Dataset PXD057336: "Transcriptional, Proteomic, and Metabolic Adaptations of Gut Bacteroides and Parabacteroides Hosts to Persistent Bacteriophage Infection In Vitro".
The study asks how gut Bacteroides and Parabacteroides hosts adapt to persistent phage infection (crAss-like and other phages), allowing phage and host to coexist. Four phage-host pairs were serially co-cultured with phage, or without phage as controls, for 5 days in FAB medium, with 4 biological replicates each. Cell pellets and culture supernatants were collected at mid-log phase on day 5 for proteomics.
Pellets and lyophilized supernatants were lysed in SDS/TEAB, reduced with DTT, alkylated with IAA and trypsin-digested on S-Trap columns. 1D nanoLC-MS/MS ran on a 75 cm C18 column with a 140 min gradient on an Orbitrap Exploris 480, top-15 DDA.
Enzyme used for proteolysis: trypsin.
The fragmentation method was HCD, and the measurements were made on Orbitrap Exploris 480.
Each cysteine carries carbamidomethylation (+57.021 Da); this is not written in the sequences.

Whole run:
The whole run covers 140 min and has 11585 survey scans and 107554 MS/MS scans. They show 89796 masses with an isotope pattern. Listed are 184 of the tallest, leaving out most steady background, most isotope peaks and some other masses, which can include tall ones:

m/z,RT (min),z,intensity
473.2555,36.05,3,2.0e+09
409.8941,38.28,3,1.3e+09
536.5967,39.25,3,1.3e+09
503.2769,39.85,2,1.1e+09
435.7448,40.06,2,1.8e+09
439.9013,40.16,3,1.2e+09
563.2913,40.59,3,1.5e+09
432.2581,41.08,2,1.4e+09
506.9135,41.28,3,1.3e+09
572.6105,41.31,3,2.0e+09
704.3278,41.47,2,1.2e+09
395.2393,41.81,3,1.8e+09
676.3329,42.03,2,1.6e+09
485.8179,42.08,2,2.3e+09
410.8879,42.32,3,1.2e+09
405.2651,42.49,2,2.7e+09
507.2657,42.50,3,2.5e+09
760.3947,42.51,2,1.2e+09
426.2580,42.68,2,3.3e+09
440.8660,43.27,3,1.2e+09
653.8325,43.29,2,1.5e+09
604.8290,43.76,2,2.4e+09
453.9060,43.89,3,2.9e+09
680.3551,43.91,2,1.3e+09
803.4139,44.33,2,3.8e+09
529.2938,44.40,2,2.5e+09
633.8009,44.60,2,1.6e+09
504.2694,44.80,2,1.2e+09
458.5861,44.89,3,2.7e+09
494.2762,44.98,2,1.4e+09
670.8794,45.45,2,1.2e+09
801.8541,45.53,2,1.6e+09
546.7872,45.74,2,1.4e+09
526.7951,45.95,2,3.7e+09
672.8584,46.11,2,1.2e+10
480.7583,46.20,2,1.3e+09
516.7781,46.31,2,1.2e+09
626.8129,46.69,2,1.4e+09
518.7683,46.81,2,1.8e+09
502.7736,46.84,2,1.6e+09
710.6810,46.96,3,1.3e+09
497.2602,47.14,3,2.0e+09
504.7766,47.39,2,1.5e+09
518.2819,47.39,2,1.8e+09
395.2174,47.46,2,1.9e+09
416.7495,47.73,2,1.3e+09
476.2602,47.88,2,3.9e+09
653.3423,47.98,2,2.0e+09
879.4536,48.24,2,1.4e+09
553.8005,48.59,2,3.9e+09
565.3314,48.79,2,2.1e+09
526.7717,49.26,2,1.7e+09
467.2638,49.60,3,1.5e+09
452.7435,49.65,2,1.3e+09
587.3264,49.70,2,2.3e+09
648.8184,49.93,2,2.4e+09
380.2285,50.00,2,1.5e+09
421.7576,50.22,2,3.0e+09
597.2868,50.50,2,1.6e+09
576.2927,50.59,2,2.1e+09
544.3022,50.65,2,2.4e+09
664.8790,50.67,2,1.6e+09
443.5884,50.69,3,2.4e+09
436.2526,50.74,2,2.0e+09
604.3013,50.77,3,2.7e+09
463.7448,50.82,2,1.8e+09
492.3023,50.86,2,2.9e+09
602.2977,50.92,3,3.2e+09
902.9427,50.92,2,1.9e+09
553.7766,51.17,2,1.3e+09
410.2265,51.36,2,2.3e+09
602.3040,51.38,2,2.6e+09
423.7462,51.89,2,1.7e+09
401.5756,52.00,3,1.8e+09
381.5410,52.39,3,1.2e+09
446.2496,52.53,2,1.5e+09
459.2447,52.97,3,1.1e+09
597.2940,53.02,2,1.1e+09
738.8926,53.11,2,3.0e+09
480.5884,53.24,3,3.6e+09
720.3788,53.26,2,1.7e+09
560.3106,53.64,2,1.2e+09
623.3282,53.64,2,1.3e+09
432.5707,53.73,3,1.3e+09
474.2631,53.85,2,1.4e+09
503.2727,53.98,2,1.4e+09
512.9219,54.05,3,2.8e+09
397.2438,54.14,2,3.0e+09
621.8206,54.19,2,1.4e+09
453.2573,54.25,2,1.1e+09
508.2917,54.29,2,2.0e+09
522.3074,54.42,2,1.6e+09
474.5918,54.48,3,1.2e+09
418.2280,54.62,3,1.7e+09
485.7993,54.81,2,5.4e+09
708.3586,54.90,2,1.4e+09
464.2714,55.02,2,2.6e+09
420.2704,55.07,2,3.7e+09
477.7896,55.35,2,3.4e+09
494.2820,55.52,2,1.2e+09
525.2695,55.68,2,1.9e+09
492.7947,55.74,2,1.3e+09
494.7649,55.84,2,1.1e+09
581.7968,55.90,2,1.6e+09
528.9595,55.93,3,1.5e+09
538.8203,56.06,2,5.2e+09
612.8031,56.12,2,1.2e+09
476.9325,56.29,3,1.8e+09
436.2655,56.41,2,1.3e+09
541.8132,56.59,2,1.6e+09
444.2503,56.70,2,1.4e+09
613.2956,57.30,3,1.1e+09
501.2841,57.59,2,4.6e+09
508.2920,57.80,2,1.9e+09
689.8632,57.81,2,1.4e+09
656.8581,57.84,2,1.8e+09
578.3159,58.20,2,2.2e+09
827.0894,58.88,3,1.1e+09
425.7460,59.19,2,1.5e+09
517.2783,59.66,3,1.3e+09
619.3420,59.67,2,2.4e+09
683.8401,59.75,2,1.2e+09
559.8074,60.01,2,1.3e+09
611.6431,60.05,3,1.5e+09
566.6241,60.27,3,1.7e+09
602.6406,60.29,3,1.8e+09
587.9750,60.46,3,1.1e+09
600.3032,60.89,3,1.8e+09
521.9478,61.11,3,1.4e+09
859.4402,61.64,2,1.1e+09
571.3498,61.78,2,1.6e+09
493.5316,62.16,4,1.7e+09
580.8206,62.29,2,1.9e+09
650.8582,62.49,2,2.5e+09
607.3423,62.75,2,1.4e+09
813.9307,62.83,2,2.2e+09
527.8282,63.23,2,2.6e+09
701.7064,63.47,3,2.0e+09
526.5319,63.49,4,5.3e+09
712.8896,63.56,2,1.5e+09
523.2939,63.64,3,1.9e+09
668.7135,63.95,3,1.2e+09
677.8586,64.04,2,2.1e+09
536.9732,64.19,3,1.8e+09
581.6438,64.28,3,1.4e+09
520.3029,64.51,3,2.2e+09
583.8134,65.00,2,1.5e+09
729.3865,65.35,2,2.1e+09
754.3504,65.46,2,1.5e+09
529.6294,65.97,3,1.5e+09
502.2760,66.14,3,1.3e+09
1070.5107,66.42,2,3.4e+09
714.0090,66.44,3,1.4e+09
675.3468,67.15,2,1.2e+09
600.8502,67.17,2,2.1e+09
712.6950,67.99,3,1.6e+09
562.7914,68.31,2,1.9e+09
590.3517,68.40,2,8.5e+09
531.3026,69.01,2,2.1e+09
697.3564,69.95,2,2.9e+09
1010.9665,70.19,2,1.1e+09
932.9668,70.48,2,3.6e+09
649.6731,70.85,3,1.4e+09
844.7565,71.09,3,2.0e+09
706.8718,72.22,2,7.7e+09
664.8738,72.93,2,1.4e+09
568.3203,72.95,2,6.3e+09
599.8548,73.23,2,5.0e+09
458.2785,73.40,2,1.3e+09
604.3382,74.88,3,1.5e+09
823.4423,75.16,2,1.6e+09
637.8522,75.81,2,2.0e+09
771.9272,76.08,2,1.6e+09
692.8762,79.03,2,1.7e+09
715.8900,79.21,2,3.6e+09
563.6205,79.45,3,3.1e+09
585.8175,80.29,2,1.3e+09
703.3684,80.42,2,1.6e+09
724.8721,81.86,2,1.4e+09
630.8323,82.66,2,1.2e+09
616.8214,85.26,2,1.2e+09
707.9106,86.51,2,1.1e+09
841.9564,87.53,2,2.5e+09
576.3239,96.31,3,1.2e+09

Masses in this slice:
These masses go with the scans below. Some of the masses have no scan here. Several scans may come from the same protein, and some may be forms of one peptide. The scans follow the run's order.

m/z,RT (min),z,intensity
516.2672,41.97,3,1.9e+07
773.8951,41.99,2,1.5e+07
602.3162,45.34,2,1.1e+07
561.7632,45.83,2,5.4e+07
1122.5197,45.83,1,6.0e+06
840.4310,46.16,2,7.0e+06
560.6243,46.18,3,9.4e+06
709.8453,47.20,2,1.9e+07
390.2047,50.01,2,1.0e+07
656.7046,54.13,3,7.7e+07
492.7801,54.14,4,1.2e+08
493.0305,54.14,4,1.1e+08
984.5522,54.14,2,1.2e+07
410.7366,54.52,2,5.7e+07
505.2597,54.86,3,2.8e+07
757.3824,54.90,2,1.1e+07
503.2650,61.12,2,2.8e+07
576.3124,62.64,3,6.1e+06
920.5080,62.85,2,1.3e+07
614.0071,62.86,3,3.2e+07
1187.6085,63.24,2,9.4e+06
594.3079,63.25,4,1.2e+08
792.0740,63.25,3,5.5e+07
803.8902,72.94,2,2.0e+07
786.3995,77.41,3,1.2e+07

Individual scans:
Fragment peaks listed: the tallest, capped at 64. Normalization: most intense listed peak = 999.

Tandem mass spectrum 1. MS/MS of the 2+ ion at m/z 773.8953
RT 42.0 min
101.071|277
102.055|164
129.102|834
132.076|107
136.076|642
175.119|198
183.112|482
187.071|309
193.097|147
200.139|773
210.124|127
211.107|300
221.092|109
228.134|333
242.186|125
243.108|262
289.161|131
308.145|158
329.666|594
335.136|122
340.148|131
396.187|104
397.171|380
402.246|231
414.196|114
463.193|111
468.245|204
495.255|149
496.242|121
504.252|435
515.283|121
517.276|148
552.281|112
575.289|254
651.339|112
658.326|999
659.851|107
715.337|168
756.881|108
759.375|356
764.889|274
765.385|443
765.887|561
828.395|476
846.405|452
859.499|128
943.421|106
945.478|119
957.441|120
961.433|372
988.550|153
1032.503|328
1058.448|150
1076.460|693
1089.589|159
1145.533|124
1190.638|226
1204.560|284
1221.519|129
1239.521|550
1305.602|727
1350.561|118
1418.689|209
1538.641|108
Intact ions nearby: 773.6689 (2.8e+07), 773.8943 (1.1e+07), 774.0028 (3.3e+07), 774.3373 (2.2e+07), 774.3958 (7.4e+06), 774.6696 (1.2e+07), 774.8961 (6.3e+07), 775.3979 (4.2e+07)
Leading candidate: KLTGDSSNNIDLNR, probability 0.99
Assigned peaks:
  175.119 y1
  242.186 b2
  289.161 y2
  402.246 y3
  515.283 b5
  517.276 y4
  764.889 precursor-H2O++
  765.385 precursor-NH3++
  765.887 precursor-NH3++ iso1
  945.478 y8
  1032.503 y9
  1145.533 b11
  1204.560 y11
  1305.602 y12
  1418.689 y13

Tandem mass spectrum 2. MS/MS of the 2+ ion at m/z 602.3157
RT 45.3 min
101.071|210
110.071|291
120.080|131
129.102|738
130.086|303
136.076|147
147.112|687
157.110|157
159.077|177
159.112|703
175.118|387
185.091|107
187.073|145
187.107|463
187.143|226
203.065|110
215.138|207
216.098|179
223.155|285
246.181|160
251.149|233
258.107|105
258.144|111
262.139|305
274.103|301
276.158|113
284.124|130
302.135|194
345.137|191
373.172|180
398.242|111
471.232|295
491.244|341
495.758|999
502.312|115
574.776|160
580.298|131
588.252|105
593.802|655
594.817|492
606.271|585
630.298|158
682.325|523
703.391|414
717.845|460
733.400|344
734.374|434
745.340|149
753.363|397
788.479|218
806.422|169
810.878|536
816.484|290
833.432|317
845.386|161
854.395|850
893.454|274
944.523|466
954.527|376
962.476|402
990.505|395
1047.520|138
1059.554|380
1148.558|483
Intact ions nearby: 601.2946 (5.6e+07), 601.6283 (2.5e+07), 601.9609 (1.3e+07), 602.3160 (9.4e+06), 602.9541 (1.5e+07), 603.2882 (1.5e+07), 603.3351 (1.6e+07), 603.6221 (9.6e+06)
Leading candidate: RQADGWTLTR, probability 0.90
Assigned peaks:
  101.071 Imm-Q
  157.110 y1-H2O
  175.118 y1
  471.232 b4
  593.802 precursor-NH3++
  733.400 y6
  1047.520 y9
Probable co-eluting peptide: VSDAASQWEVKDGSAEK, charge 3, m/z 602.95; its peaks: y1 147.112, b2 187.107, y2 276.158, b3 302.135, b4 373.172, y5 491.244, y6 606.271, y8 833.432, y9 962.476, y10 1148.558

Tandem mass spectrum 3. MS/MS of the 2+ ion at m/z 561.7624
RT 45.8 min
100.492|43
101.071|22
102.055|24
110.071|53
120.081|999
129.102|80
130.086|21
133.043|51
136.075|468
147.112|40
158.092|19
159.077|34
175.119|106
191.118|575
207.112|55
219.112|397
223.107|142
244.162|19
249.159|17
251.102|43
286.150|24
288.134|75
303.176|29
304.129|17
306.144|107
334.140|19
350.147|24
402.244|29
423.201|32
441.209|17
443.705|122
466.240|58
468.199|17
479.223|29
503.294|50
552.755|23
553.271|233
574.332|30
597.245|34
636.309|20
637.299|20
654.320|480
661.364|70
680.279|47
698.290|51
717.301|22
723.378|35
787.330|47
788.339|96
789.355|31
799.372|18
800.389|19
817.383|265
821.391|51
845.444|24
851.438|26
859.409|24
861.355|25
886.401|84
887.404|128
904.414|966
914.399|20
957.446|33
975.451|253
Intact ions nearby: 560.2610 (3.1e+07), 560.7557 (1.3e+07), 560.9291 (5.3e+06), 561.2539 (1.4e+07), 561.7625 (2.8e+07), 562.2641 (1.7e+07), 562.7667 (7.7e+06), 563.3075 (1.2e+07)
Leading candidate: FASYTSYQR, probability 0.99
Assigned peaks:
  101.071 Imm-Q
  120.081 Imm-F
  136.075 Imm-Y
  158.092 y1-NH3
  159.077 int(AS)
  175.119 y1
  191.118 a2
  219.112 b2
  223.107 int(SY-CO)
  251.102 int(SY)
  286.150 y2-NH3
  288.134 b3-H2O
  303.176 y2
  306.144 b3
  443.705 y7-H2O++
  466.240 y3
  479.223 y8-H2O++
  552.755 precursor-H2O++
  553.271 y4
  636.309 y5-H2O
  637.299 y5-NH3
  654.320 y5
  799.372 y6-H2O
  817.383 y6
  886.401 y7-H2O
  904.414 y7
  957.446 y8-H2O
  975.451 y8

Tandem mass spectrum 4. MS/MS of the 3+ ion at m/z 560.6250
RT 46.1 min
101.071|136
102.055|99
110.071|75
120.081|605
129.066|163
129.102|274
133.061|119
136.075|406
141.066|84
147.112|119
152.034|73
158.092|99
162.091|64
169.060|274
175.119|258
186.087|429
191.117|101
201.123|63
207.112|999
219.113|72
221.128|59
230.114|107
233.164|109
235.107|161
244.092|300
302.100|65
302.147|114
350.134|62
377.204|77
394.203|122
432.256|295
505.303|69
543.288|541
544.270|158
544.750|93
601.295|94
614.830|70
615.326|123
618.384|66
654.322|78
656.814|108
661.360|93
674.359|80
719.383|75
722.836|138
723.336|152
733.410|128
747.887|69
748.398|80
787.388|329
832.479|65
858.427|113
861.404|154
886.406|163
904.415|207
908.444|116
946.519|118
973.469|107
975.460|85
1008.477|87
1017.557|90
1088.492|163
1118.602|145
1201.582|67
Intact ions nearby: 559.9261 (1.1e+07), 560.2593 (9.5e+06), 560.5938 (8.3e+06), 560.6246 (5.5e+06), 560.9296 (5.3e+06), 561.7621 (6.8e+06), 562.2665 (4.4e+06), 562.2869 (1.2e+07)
Leading candidate: GQFTQTANVDIKTEK, probability 0.99
Assigned peaks:
  101.071 Imm-Q
  102.055 Imm-E
  120.081 Imm-F
  129.102 y1-H2O
  147.112 y1
  158.092 a2
  169.060 b2-NH3
  186.087 b2
  377.204 y3
  505.303 y4
  614.830 y11-H2O++
  615.326 y11-NH3++
  618.384 y5
  674.359 y12++
  733.410 y6
  747.887 y13++
  832.479 y7
  946.519 y8
  1017.557 y9
  1118.602 y10

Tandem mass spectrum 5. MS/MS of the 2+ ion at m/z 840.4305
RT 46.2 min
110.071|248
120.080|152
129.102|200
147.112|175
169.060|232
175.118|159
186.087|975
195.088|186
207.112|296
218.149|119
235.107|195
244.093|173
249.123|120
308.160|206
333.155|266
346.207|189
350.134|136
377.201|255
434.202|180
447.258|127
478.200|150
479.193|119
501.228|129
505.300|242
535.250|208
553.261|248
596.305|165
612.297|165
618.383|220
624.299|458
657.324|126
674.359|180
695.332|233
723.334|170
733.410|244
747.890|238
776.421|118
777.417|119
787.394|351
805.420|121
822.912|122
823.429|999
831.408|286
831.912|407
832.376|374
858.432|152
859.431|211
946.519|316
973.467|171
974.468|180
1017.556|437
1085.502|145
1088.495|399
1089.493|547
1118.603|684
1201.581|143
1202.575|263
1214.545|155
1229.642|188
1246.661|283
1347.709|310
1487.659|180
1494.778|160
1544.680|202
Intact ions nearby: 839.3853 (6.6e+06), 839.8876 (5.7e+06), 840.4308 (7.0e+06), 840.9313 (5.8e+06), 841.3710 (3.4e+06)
Same neutral mass as scan 4, in a different charge state and at about the same time. Recurring here: that scan's y4, y5, y6, y8, y9, y10, y12++ and y13++.
Leading candidate: GQFTQTANVDIKTEK, probability 0.99
Assigned peaks:
  120.080 Imm-F
  129.102 y1-H2O
  147.112 y1
  169.060 b2-NH3
  186.087 b2
  333.155 b3
  377.201 y3
  434.202 b4
  505.300 y4
  618.383 y5
  674.359 y12++
  733.410 y6
  747.890 y13++
  831.912 precursor-NH3++
  946.519 y8
  1017.556 y9
  1118.603 y10
  1229.642 y11-NH3
  1246.661 y11
  1347.709 y12
  1494.778 y13
Probable co-eluting peptide: HGCLETYCSATGVAR, charge 2, m/z 841.37; its peaks: y1 175.118, b2 195.088, y10 1085.502, y11 1214.545, y13 1487.659, y14 1544.680

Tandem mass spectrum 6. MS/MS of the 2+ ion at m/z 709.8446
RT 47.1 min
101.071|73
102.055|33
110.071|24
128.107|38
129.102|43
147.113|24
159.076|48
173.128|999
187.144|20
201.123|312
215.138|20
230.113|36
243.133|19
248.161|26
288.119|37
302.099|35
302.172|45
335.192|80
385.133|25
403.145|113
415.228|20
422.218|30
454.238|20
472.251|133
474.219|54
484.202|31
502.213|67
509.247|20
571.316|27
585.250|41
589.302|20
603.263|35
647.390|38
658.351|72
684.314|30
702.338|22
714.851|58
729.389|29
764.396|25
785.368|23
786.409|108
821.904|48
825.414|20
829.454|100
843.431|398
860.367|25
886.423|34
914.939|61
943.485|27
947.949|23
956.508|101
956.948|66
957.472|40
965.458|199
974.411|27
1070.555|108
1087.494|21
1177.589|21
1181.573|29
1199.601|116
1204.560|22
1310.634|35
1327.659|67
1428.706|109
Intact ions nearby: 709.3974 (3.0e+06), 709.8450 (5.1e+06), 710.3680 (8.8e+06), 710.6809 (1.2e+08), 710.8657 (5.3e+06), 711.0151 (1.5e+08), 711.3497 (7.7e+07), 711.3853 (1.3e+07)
Leading candidate: LTGDSSNNIDLNR, probability 0.60
Assigned peaks:
  187.144 a2
  215.138 b2
  474.219 b5
  1204.560 y11
Probable co-eluting peptide: TVTGEDVTQENLGGASVHSTK, charge 3, m/z 710.68; its peaks: y1 147.113, b2 201.123, y2 248.161, b3 302.172, y3 335.192, y4 472.251, y5 571.316, b6 603.263, y6 658.351, y7 729.389, y8 786.409, y9 843.431, y11 1070.555, y12 1199.601, y13 1327.659, y14 1428.706

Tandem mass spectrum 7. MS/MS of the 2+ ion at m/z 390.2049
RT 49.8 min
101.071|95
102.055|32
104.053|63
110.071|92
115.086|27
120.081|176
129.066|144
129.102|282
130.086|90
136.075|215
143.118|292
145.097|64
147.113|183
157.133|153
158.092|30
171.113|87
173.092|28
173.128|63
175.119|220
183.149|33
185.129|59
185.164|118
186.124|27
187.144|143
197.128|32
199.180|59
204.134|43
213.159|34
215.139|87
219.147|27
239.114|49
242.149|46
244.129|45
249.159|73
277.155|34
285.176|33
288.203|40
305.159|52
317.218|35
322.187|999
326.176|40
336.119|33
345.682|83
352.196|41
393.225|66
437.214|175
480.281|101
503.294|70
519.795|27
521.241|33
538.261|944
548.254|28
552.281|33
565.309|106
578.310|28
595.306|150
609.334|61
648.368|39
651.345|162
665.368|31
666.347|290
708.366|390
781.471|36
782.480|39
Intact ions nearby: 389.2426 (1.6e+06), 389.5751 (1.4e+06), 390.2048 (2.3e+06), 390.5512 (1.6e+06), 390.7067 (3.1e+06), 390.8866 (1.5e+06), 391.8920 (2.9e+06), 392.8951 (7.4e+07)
Leading candidate: AGITDFR, probability 0.99
Assigned peaks:
  101.071 a2
  120.081 Imm-F
  129.066 b2
  143.118 int(GI-CO)
  158.092 y1-NH3
  171.113 int(GI)
  175.119 y1
  187.144 int(IT-CO)
  197.128 int(IT-H2O)
  215.139 int(IT)
  242.149 b3
  305.159 y2-NH3
  322.187 y2
  326.176 y5++
  345.682 y6-H2O++
  437.214 y3
  538.261 y4
  651.345 y5
  708.366 y6

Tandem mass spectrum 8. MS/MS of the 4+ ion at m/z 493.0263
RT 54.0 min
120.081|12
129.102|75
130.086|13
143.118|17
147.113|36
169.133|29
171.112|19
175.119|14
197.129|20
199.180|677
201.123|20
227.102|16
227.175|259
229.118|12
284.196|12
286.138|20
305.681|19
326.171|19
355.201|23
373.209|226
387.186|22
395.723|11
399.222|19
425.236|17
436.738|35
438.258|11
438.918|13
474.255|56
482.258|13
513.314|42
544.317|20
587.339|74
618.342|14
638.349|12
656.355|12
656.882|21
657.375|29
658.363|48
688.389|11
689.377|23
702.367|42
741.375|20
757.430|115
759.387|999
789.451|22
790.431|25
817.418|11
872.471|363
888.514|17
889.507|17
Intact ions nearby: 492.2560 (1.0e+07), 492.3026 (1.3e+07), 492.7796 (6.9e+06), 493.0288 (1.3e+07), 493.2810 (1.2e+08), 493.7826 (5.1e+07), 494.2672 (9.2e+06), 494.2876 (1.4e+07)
Leading candidate: LKDTPTPVEVVTAN[+0.9840]DIKK, probability 0.80
Assigned peaks:
  129.102 y1-H2O
  130.086 y1-NH3
  147.113 y1
  326.171 int(PVE)
  373.209 y10+++
  387.186 int(VTAN[+0.9840])
  395.723 y7++
  425.236 int(PVEV)
  436.738 y8-NH3++
  482.258 b9-H2O++
  618.342 y5
  638.349 b6-H2O
  656.355 b6
  657.375 y12++
  689.377 y6
  790.431 y7
  872.471 y8-NH3
  889.507 y8

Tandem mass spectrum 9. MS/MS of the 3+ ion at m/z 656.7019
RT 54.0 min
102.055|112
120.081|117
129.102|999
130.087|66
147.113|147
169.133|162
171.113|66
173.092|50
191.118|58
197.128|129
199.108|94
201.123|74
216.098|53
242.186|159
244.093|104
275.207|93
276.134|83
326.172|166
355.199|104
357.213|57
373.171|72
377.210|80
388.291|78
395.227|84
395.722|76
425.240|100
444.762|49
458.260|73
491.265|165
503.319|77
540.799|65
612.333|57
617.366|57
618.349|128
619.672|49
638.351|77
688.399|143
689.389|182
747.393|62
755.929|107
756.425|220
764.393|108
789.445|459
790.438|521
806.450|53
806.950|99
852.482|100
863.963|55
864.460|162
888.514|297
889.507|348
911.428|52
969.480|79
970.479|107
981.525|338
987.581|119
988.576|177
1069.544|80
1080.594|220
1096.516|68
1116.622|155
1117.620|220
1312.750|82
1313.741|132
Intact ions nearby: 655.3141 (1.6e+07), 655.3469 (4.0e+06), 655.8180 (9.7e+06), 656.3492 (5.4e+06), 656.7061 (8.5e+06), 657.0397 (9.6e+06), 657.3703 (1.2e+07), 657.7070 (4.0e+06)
Leading candidate: LKDTPTPVEVVTANDIKK, probability 0.99
Assigned peaks:
  102.055 Imm-E
  129.102 y1-H2O
  130.087 y1-NH3
  147.113 y1
  242.186 b2
  275.207 y2
  326.172 int(PVE)
  357.213 b3
  377.210 b7++
  388.291 y3
  395.227 y7++
  425.240 int(PVEV)
  444.762 y8++
  458.260 b4
  491.265 b9++
  503.319 y4
  540.799 b10++
  617.366 y5
  638.351 b6-H2O
  688.399 y6
  755.929 y14++
  789.445 y7
  806.450 y15++
  806.950 y15++ iso1
  852.482 b8
  863.963 y16++
  888.514 y8
  981.525 b9
  987.581 y9
  1080.594 b10
  1116.622 y10
  1312.750 y12

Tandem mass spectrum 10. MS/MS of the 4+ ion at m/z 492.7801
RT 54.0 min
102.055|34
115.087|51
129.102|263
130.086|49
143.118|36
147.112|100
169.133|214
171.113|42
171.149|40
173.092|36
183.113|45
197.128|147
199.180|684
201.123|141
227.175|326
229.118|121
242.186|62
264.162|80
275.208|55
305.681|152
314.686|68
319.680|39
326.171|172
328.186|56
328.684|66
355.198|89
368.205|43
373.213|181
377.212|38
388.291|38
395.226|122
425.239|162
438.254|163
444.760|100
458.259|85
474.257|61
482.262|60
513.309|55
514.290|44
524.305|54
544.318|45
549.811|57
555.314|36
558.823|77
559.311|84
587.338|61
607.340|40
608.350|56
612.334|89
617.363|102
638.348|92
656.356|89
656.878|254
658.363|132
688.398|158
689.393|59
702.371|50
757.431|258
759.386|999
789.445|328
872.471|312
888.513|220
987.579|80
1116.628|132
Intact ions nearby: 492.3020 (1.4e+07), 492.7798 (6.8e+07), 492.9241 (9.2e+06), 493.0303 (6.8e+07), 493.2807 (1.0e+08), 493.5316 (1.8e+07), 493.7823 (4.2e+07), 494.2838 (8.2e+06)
Same neutral mass as scan 9, at another charge and at about the same time. Recurring here: scan 9's y5, y6, y7, y7++, y8, y8++, y9 and y10.
Leading candidate: LKDTPTPVEVVTANDIKK, probability 0.99
Assigned peaks:
  102.055 Imm-E
  129.102 y1-H2O
  130.086 y1-NH3
  147.112 y1
  242.186 b2
  275.208 y2
  319.680 b6-H2O++
  326.171 int(PVE)
  328.186 int(VEV)
  328.684 b6++
  368.205 b7-H2O++
  377.212 b7++
  388.291 y3
  395.226 y7++
  425.239 int(PVEV)
  438.254 y12+++
  444.760 y8++
  458.259 b4
  482.262 b9-H2O++
  524.305 int(PVEVV)
  549.811 y10-H2O++
  555.314 b5
  558.823 y10++
  608.350 y11++
  617.363 y5
  638.348 b6-H2O
  656.356 b6
  656.878 y12++
  688.398 y6
  789.445 y7
  888.513 y8
  987.579 y9
  1116.628 y10
Probable co-eluting peptide: ILGDITPEK, charge 2, m/z 493.28; its peaks: b2 227.175, y4 474.257, y5 587.338, y6 702.371, y7 759.386, y8 872.471

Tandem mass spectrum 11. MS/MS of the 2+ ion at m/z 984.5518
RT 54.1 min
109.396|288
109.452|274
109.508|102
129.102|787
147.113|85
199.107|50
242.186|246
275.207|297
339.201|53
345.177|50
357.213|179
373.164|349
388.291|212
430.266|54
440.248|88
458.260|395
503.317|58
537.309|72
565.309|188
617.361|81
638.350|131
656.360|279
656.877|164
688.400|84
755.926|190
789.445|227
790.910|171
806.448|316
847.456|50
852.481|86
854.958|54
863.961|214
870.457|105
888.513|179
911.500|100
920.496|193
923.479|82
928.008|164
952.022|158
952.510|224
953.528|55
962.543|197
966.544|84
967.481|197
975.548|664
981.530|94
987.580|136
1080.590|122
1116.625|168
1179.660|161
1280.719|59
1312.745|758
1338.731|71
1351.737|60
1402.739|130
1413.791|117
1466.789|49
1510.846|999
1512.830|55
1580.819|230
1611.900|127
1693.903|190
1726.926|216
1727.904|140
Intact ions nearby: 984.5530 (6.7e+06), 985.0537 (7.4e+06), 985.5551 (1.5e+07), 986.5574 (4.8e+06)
Same neutral mass as scan 10, at another charge and at about the same time. Recurring here: scan 10's y3, y5, y6, y7, y8, y9, y10 and y12++.
Leading candidate: LKDTPTPVEVVTANDIKK, probability 0.99
Assigned peaks:
  129.102 y1-H2O
  147.113 y1
  199.107 int(TP)
  242.186 b2
  275.207 y2
  339.201 b3-H2O
  345.177 int(KDT)
  357.213 b3
  388.291 y3
  430.266 a4
  440.248 b4-H2O
  458.260 b4
  503.317 y4
  617.361 y5
  638.350 b6-H2O
  656.360 b6
  656.877 y12++
  688.400 y6
  755.926 y14++
  789.445 y7
  790.910 b15++
  806.448 y15++
  847.456 b16++
  852.481 b8
  854.958 y16-H2O++
  863.961 y16++
  888.513 y8
  911.500 b17++
  928.008 y17++
  953.528 a9
  975.548 precursor-H2O++
  981.530 b9
  987.580 y9
  1080.590 b10
  1116.625 y10
  1179.660 b11
  1280.719 b12
  1312.745 y12
  1351.737 b13
  1413.791 y13
  1510.846 y14
  1580.819 b15
  1611.900 y15
  1693.903 b16
  1726.926 y16

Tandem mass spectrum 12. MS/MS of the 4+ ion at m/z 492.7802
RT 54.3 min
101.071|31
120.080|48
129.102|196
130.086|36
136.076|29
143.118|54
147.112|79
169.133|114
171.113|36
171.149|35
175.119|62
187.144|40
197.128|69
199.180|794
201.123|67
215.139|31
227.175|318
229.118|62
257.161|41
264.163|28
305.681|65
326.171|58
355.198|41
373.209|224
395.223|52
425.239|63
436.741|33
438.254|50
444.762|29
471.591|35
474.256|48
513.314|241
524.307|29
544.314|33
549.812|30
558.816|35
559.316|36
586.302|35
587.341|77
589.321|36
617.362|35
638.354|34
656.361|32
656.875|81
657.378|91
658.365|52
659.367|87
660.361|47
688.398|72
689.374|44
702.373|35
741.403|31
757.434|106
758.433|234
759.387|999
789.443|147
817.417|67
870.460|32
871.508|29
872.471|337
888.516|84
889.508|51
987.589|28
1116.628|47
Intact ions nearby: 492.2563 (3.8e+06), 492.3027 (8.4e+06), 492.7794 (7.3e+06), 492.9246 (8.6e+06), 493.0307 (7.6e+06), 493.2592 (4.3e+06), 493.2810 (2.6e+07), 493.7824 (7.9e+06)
Same precursor as scan 10 and at about the same time. Shared peaks include scan 10's y7++, y8, y8++, y9, y10, y10++, y12++ and y12+++.
Leading candidate: LKDTPTPVEVVTANDIKK, probability 0.90
Assigned peaks:
  129.102 y1-H2O
  130.086 y1-NH3
  147.112 y1
  395.223 y7++
  438.254 y12+++
  444.762 y8++
  549.812 y10-H2O++
  558.816 y10++
  559.316 y10++ iso1
  617.362 y5
  638.354 b6-H2O
  656.361 b6
  656.875 y12++
  657.378 y12++ iso1
  688.398 y6
  789.443 y7
  888.516 y8
  987.589 y9
  1116.628 y10
Probable co-eluting peptide: ILGDITPEK, charge 2, m/z 493.28; its peaks: b2 227.175, y3 373.209, y4 474.256, y5 587.341, y7 759.387, y8 872.471

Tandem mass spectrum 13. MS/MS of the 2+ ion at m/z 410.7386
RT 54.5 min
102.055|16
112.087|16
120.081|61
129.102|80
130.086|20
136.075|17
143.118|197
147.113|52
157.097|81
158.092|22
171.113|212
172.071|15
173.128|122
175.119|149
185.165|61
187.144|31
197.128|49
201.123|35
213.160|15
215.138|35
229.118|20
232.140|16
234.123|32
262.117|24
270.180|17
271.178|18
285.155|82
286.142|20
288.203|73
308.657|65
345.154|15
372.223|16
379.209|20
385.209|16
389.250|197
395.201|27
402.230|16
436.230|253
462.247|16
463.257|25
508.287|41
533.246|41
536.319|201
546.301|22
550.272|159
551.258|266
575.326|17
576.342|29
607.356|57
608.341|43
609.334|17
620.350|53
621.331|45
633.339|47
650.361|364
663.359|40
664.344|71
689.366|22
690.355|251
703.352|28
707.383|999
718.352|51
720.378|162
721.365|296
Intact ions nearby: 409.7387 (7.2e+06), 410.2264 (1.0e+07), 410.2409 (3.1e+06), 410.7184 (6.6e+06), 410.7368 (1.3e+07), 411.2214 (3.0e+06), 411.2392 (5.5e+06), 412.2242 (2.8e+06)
Leading candidate: LGNFTIR, probability 0.99
Assigned peaks:
  112.087 Imm-R-NH3
  120.081 Imm-F
  143.118 a2
  158.092 y1-NH3
  171.113 b2
  172.071 int(GN)
  175.119 y1
  187.144 int(TI-CO)
  197.128 int(TI-H2O)
  215.138 int(TI)
  234.123 int(NF-CO)
  262.117 int(NF)
  271.178 y2-NH3
  285.155 b3
  288.203 y2
  372.223 y3-NH3
  389.250 y3
  536.319 y4
  633.339 y5-NH3
  650.361 y5
  689.366 y6-H2O
  690.355 y6-NH3
  707.383 y6
Probable co-eluting peptide: VGINGFGR, charge 2, m/z 410.23; its peaks: b2 157.097, y2 232.140, b3 270.180, y3 379.209, y4 436.230, y5 550.272, y6 663.359, y7 720.378

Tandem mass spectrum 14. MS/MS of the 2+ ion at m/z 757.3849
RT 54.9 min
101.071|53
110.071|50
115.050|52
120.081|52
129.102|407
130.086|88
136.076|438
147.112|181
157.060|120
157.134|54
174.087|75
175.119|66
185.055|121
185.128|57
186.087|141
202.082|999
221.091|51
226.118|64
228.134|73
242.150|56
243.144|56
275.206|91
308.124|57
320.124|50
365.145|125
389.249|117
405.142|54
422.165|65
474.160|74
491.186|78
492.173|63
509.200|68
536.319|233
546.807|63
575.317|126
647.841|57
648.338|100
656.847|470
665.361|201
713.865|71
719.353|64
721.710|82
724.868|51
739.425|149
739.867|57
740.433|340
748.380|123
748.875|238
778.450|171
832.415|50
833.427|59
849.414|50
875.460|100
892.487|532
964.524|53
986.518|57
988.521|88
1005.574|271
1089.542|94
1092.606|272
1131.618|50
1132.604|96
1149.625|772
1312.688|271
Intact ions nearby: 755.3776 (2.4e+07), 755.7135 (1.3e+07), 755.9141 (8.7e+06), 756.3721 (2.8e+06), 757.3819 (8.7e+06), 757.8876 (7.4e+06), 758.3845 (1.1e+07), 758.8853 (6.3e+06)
Leading candidate: SNYGSINLEFNKK, probability 0.99
Assigned peaks:
  120.081 Imm-F
  129.102 y1-H2O
  130.086 y1-NH3
  136.076 Imm-Y
  147.112 y1
  174.087 a2
  185.055 b2-NH3
  202.082 b2
  221.091 int(YG)
  228.134 int(IN)
  243.144 int(NK)
  275.206 y2
  308.124 int(YGS)
  365.145 b3
  389.249 y3
  405.142 b4-NH3
  422.165 b4
  491.186 b5-H2O
  492.173 b5-NH3
  509.200 b5
  536.319 y4
  546.807 y9++
  575.317 y10++
  647.841 y11-H2O++
  648.338 y5-NH3
  656.847 y11++
  665.361 y5
  713.865 y12++
  748.380 precursor-H2O++
  748.875 precursor-NH3++
  778.450 y6
  849.414 b8
  875.460 y7-NH3
  892.487 y7
  1005.574 y8
  1092.606 y9
  1131.618 y10-H2O
  1132.604 y10-NH3
  1149.625 y10
  1312.688 y11

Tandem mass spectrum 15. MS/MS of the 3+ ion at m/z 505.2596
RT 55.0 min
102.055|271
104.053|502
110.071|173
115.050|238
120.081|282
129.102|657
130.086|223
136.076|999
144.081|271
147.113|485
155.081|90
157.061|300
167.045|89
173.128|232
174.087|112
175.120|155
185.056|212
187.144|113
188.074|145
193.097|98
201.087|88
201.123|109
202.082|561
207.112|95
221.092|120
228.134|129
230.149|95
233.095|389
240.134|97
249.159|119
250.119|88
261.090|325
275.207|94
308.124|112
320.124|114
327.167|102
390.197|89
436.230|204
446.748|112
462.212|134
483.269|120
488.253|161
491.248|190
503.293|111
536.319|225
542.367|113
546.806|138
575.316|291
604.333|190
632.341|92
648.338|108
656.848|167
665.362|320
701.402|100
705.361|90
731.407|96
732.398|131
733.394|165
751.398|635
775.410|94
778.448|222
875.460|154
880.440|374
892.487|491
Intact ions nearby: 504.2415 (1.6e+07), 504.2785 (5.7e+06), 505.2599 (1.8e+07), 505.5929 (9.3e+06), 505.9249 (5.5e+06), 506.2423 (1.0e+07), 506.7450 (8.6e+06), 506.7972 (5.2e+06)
Same neutral mass as scan 14, in a different charge state and at about the same time. The peaks in common include scan 14's y2, y4, y5, y6, y7, y9++, y10++ and y11++.
Leading candidate: SNYGSINLEFNKK, probability 0.99
Assigned peaks:
  102.055 Imm-E
  120.081 Imm-F
  129.102 y1-H2O
  130.086 y1-NH3
  136.076 Imm-Y
  147.113 y1
  174.087 a2
  185.056 b2-NH3
  202.082 b2
  275.207 y2
  308.124 int(YGS)
  446.748 y7++
  503.293 y8++
  536.319 y4
  546.806 y9++
  575.316 y10++
  648.338 y5-NH3
  656.848 y11++
  665.362 y5
  705.361 y12-NH3++
  778.448 y6
  875.460 y7-NH3
  892.487 y7
Probable co-eluting peptide: MEFLTNEK, charge 2, m/z 506.24; its peaks: b2 261.090, y3 390.197, y4 491.248, y5 604.333, y6 751.398, y7 880.440

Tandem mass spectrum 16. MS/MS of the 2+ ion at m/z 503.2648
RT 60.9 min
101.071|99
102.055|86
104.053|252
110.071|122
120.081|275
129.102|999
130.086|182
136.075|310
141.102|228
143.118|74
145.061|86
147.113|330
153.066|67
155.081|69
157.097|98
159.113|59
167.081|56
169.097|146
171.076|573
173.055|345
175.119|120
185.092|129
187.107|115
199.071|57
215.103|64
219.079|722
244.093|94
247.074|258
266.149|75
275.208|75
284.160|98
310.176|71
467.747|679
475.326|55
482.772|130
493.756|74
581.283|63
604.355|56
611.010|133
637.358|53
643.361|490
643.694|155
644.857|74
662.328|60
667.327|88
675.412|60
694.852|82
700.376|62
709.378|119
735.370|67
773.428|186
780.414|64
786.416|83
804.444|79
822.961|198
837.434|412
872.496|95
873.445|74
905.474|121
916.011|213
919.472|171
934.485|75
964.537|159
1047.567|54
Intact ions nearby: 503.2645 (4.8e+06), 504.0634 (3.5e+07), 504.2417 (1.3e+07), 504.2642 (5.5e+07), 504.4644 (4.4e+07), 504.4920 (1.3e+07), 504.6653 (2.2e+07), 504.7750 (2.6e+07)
Leading candidate: APGLDELYK, probability 0.99
Assigned peaks:
  102.055 Imm-E
  129.102 y1-H2O
  130.086 y1-NH3
  136.075 Imm-Y
  141.102 a2
  147.113 y1
  169.097 b2
  310.176 y2
  467.747 y8++
  667.327 y5
  780.414 y6
  837.434 y7
  934.485 y8

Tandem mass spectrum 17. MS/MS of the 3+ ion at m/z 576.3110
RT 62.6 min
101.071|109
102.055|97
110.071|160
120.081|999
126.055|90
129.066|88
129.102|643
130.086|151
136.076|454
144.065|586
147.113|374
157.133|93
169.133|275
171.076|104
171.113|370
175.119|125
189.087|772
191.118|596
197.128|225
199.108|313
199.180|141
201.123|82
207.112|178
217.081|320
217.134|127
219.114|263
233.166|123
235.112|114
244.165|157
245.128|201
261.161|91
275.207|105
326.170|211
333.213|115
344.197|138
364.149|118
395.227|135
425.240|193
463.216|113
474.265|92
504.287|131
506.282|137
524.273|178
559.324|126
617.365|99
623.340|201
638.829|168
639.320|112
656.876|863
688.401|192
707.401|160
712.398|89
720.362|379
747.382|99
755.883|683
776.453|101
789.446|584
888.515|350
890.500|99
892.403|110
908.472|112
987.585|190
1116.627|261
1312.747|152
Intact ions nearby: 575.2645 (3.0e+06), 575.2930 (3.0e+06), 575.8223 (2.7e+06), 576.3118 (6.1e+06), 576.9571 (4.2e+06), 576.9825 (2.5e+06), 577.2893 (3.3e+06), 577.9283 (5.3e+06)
Compared with scan 9, the neutral mass is about 241.17 Da lighter. The peaks in common include scan 9's y5, y6, y7, y7++, y8, y9, y10 and y12. Moved by the same mass: that scan's b4 to 217.081 (b2 here).
Leading candidate: DTPTPVEVVTANDIKK, probability 0.99
Assigned peaks:
  102.055 Imm-E
  129.102 y1-H2O
  130.086 y1-NH3
  147.113 y1
  189.087 a2
  217.081 b2
  275.207 y2
  326.170 int(PVE)
  395.227 y7++
  425.240 int(PVEV)
  504.287 y14+++
  524.273 int(PTPVE)
  617.365 y5
  623.340 int(PTPVEV)
  656.876 y12++
  688.401 y6
  707.401 y13++
  789.446 y7
  888.515 y8
  987.585 y9
  1116.627 y10
  1312.747 y12

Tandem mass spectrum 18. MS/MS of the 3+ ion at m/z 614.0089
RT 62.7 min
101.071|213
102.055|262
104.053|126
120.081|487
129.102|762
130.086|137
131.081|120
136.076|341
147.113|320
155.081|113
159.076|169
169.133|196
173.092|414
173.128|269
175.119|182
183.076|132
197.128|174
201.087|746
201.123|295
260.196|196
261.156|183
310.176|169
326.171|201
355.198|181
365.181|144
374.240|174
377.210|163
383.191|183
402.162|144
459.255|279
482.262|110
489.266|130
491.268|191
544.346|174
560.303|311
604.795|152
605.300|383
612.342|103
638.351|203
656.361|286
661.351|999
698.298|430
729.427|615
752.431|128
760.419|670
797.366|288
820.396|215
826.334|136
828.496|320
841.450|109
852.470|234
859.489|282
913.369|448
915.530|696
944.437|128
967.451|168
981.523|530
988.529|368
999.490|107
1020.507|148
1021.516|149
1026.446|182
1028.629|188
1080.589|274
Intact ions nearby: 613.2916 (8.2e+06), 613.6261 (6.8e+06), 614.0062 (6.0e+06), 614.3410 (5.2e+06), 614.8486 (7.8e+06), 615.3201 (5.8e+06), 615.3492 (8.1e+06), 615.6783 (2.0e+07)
Relative to scan 9, the neutral mass is about 128.08 Da lighter. Recurring here: scan 9's b7++, b9, b9++, b10 and y1. Moved by the same mass: scan 9's y7 to 661.351 (y6 here), y8 to 760.419 (y7 here), y9 to 859.489 (y8 here), y10 to 988.529 (y9 here).
Leading candidate: LKDTPTPVEVVTANDIK, probability 0.99
Assigned peaks:
  102.055 Imm-E
  129.102 y1-H2O
  130.086 y1-NH3
  147.113 y1
  260.196 y2
  326.171 int(PVE)
  377.210 b7++
  402.162 int(TAND)
  482.262 b9-H2O++
  489.266 y4
  491.268 b9++
  560.303 y5
  638.351 b6-H2O
  656.361 b6
  661.351 y6
  760.419 y7
  859.489 y8
  981.523 b9
  988.529 y9
  1080.589 b10
Probable co-eluting peptide: EALSVNAGIINK, charge 2, m/z 614.85; its peaks: b2 201.087, y2 261.156, y3 374.240, y5 544.346, y7 729.427, y8 828.496, y9 915.530

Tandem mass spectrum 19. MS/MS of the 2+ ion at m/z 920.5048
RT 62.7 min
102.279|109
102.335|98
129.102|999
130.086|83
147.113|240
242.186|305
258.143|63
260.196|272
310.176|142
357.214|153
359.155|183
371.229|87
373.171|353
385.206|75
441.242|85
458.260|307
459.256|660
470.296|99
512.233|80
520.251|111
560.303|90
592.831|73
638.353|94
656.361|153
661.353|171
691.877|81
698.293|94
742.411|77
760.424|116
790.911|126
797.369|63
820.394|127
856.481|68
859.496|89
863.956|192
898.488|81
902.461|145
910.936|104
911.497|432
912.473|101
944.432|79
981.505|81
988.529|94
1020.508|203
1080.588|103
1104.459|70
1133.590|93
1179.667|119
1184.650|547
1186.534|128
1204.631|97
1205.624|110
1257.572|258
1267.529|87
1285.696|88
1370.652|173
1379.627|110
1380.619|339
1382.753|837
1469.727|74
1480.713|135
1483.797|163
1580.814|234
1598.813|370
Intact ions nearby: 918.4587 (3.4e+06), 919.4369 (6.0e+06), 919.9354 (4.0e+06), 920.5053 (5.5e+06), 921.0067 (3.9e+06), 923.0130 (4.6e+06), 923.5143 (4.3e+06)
Same neutral mass as scan 18, at another charge and at about the same time. Recurring here: that scan's b10, y1, y2, y5, y6, y7, y8 and y9.
Leading candidate: LKDTPTPVEVVTANDIK, probability 0.99
Assigned peaks:
  129.102 y1-H2O
  130.086 y1-NH3
  147.113 y1
  242.186 b2
  260.196 y2
  357.214 b3
  371.229 int(VVTA)
  458.260 b4
  560.303 y5
  592.831 y11++
  638.353 b6-H2O
  656.361 b6
  661.353 y6
  691.877 y13++
  760.424 y7
  790.911 b15++
  859.496 y8
  863.956 y16++
  911.497 precursor-H2O++
  988.529 y9
  1080.588 b10
  1179.667 b11
  1184.650 y11
  1285.696 y12
  1382.753 y13
  1483.797 y14
  1580.814 b15
  1598.813 y15

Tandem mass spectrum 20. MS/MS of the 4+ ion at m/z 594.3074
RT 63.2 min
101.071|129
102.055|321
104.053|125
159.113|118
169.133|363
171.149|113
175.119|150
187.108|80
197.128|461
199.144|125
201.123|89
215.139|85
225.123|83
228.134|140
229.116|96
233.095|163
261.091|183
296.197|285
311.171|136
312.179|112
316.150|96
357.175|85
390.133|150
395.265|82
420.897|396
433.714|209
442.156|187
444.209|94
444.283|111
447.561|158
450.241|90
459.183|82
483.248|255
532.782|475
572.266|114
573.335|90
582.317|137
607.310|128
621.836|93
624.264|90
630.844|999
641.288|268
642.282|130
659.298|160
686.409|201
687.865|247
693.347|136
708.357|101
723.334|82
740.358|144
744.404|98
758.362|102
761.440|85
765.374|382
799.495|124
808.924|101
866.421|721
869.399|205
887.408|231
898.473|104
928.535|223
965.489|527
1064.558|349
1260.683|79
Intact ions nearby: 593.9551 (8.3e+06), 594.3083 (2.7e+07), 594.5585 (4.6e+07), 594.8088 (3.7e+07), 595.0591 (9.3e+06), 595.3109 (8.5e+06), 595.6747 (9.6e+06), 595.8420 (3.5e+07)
Leading candidate: QSQDLSVELNPVVVTGTGTHHR, probability 0.99
Assigned peaks:
  101.071 a1
  102.055 Imm-E
  159.113 int(SV-CO)
  169.133 int(PV-CO)
  171.149 int(VV-CO)
  175.119 y1
  187.108 int(SV)
  197.128 int(PV)
  199.144 int(VV)
  201.123 int(LS)
  225.123 y3++
  228.134 int(LN)
  229.116 int(DL)
  296.197 int(PVV)
  311.171 int(NPV)
  312.179 y2
  316.150 int(DLS)
  357.175 int(QDL)
  395.265 int(PVVV)
  420.897 y12+++
  433.714 y8++
  442.156 b4-NH3
  444.209 int(SQDL)
  459.183 b4
  483.248 y9++
  532.782 y10++
  572.266 b5
  582.317 y11++
  607.310 y5
  621.836 y12-H2O++
  630.844 y12++
  641.288 b6-H2O
  659.298 b6
  687.865 y13++
  708.357 y6
  740.358 b7-H2O
  744.404 y14++
  758.362 b7
  765.374 y7
  808.924 y15++
  866.421 y8
  869.399 b8-H2O
  887.408 b8
  965.489 y9
  1064.558 y10
  1260.683 y12

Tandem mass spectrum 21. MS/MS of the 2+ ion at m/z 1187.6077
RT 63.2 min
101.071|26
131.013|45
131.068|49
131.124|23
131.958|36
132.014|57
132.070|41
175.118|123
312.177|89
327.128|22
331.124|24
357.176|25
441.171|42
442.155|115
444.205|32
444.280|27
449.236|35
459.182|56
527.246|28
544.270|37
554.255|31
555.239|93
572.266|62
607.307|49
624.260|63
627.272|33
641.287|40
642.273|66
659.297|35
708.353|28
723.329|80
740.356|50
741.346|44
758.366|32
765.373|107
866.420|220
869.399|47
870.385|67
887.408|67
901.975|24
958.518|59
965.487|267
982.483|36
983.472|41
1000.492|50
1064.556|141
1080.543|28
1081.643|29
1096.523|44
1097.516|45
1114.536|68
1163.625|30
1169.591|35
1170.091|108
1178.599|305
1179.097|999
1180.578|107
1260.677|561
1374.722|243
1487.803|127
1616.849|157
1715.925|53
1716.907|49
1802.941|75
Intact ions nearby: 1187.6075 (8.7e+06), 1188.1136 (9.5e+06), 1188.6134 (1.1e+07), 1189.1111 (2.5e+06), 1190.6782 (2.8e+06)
Same neutral mass as scan 20, in a different charge state and at about the same time. Recurring here: scan 20's y2, y5, y6, y7, y8, y9, y10 and y12.
Leading candidate: QSQDLSVELNPVVVTGTGTHHR, probability 0.99
Assigned peaks:
  101.071 a1
  175.118 y1
  312.177 y2
  327.128 b3-NH3
  331.124 int(SQD)
  357.176 int(QDL)
  441.171 b4-H2O
  442.155 b4-NH3
  444.205 int(SQDL)
  449.236 y3
  459.182 b4
  544.270 a5
  554.255 b5-H2O
  555.239 b5-NH3
  572.266 b5
  607.307 y5
  641.287 b6-H2O
  642.273 b6-NH3
  659.297 b6
  708.353 y6
  740.356 b7-H2O
  741.346 b7-NH3
  758.366 b7
  765.373 y7
  866.420 y8
  869.399 b8-H2O
  870.385 b8-NH3
  887.408 b8
  901.975 y17++
  958.518 y18++
  965.487 y9
  982.483 b9-H2O
  983.472 b9-NH3
  1000.492 b9
  1064.556 y10
  1096.523 b10-H2O
  1097.516 b10-NH3
  1114.536 b10
  1163.625 y11
  1178.599 precursor-H2O++
  1179.097 precursor-NH3++
  1260.677 y12
  1374.722 y13
  1487.803 y14
  1616.849 y15
  1715.925 y16
  1802.941 y17

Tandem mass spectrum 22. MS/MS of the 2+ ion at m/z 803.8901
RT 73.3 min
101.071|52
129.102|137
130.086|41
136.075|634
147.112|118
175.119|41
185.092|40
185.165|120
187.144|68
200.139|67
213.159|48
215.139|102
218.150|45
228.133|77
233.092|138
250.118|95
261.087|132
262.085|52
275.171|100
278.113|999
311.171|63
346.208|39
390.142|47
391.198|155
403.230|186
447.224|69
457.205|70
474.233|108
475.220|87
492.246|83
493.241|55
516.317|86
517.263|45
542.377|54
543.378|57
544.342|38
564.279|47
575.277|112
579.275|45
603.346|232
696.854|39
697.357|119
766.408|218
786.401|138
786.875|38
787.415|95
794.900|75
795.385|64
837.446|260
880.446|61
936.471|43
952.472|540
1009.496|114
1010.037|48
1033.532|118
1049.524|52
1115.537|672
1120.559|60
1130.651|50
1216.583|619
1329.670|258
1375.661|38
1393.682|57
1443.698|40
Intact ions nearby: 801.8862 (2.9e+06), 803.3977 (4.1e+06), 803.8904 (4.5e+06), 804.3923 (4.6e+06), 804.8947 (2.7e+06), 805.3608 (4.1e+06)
Leading candidate: YNLTYDAYSLGAGAK, probability 0.99
Assigned peaks:
  129.102 y1-H2O
  130.086 y1-NH3
  136.075 Imm-Y
  147.112 y1
  187.144 int(LT-CO)
  200.139 y2-H2O
  215.139 int(LT)
  218.150 y2
  228.133 int(NL)
  250.118 a2
  261.087 b2-NH3
  275.171 y3
  278.113 b2
  346.208 y4
  391.198 b3
  403.230 y5
  474.233 b4-H2O
  475.220 b4-NH3
  492.246 b4
  516.317 y6
  603.346 y7
  766.408 y8
  795.385 precursor-NH3++
  837.446 y9
  952.472 y10
  1115.537 y11
  1216.583 y12
  1329.670 y13
  1443.698 y14

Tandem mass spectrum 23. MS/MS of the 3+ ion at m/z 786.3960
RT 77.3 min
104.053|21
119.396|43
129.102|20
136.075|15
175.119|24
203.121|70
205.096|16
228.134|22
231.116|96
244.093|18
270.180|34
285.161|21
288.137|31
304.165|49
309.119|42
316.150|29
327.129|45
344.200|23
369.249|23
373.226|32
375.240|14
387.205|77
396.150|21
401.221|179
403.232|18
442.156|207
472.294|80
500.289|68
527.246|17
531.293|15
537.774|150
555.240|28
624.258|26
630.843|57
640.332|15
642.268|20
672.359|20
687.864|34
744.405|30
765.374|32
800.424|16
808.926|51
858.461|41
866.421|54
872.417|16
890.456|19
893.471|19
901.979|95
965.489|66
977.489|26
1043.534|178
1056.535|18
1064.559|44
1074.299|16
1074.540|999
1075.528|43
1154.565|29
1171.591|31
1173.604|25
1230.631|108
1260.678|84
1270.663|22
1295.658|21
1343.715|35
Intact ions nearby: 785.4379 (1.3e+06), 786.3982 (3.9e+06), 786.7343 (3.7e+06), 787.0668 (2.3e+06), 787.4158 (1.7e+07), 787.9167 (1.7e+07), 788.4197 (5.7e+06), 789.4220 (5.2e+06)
Relative to scan 20, the neutral mass is about 17.03 Da lighter. Shared peaks include that scan's y8, y9, y10, y12, y12++, y13++, y14++ and y15++. Shifted by that mass: that scan's b4 to 442.156, b5 to 555.240, b6 to 642.268.
Leading candidate: [-17.0265]-QSQDLSVELNPVVVTGTGTHHR, probability 0.99
Assigned peaks:
  175.119 y1
  309.119 b3-H2O
  316.150 int(DLS)
  327.129 b3
  442.156 b4
  527.246 a5
  555.240 b5
  624.258 b6-H2O
  630.843 y12++
  642.268 b6
  687.864 y13++
  744.405 y14++
  765.374 y7
  808.926 y15++
  858.461 y16++
  866.421 y8
  893.471 y17-NH3++
  901.979 y17++
  965.489 y9
  1064.559 y10
  1260.678 y12

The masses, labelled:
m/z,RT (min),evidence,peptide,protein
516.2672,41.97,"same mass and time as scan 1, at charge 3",KLTGDSSNNIDLNR,TonB-dependent receptor (A0A3E4KT93)
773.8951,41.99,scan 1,KLTGDSSNNIDLNR,TonB-dependent receptor (A0A3E4KT93)
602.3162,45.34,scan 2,RQADGWTLTR,TonB-dependent receptor (A0A3E4KT93)
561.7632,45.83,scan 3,FASYTSYQR,TonB-dependent receptor (A0A3E4KT93)
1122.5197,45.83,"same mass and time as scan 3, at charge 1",FASYTSYQR,TonB-dependent receptor (A0A3E4KT93)
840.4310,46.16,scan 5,GQFTQTANVDIKTEK,TonB-dependent receptor (A0A3E4KT93)
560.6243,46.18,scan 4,GQFTQTANVDIKTEK,TonB-dependent receptor (A0A3E4KT93)
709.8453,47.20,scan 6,LTGDSSNNIDLNR (uncertain),"TonB-dependent receptor (A0A3E4KT93), if the peptide is right"
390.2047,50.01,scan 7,AGITDFR,TonB-dependent receptor (A0A3E4KT93)
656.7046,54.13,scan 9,LKDTPTPVEVVTANDIKK,TonB-dependent receptor (A0A3E4KT93)
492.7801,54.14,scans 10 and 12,LKDTPTPVEVVTANDIKK,TonB-dependent receptor (A0A3E4KT93)
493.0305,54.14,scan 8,LKDTPTPVEVVTAN[+0.9840]DIKK (uncertain),"TonB-dependent receptor (A0A3E4KT93), if the peptide is right"
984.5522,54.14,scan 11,LKDTPTPVEVVTANDIKK,TonB-dependent receptor (A0A3E4KT93)
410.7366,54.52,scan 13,LGNFTIR,a variant or close relative of TonB-dependent receptor (A0A3E4KT93)
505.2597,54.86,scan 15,SNYGSINLEFNKK,TonB-dependent receptor (A0A3E4KT93)
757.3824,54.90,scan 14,SNYGSINLEFNKK,TonB-dependent receptor (A0A3E4KT93)
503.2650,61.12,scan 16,APGLDELYK,TonB-dependent receptor (A0A3E4KT93)
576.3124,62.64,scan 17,DTPTPVEVVTANDIKK,TonB-dependent receptor (A0A3E4KT93)
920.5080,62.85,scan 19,LKDTPTPVEVVTANDIK,TonB-dependent receptor (A0A3E4KT93)
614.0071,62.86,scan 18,LKDTPTPVEVVTANDIK,TonB-dependent receptor (A0A3E4KT93)
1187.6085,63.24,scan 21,QSQDLSVELNPVVVTGTGTHHR,TonB-dependent receptor (A0A3E4KT93)
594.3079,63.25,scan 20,QSQDLSVELNPVVVTGTGTHHR,TonB-dependent receptor (A0A3E4KT93)
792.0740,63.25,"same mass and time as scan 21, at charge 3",QSQDLSVELNPVVVTGTGTHHR,TonB-dependent receptor (A0A3E4KT93)
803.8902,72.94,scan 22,YNLTYDAYSLGAGAK,TonB-dependent receptor (A0A3E4KT93)
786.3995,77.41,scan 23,[-17.0265]-QSQDLSVELNPVVVTGTGTHHR,TonB-dependent receptor (A0A3E4KT93)

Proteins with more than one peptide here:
- Scans 1, 2, 3, 4, 5, 7, 9, 10, 11, 12, 13, 14, 15, 16, 17, 18, 19, 20, 21, 22 and 23: 13 peptides of TonB-dependent receptor (DWX27_09475, A0A3E4KT93, Bacteroides intestinalis) or of its close relatives. Scans 6 and 8 may belong here too.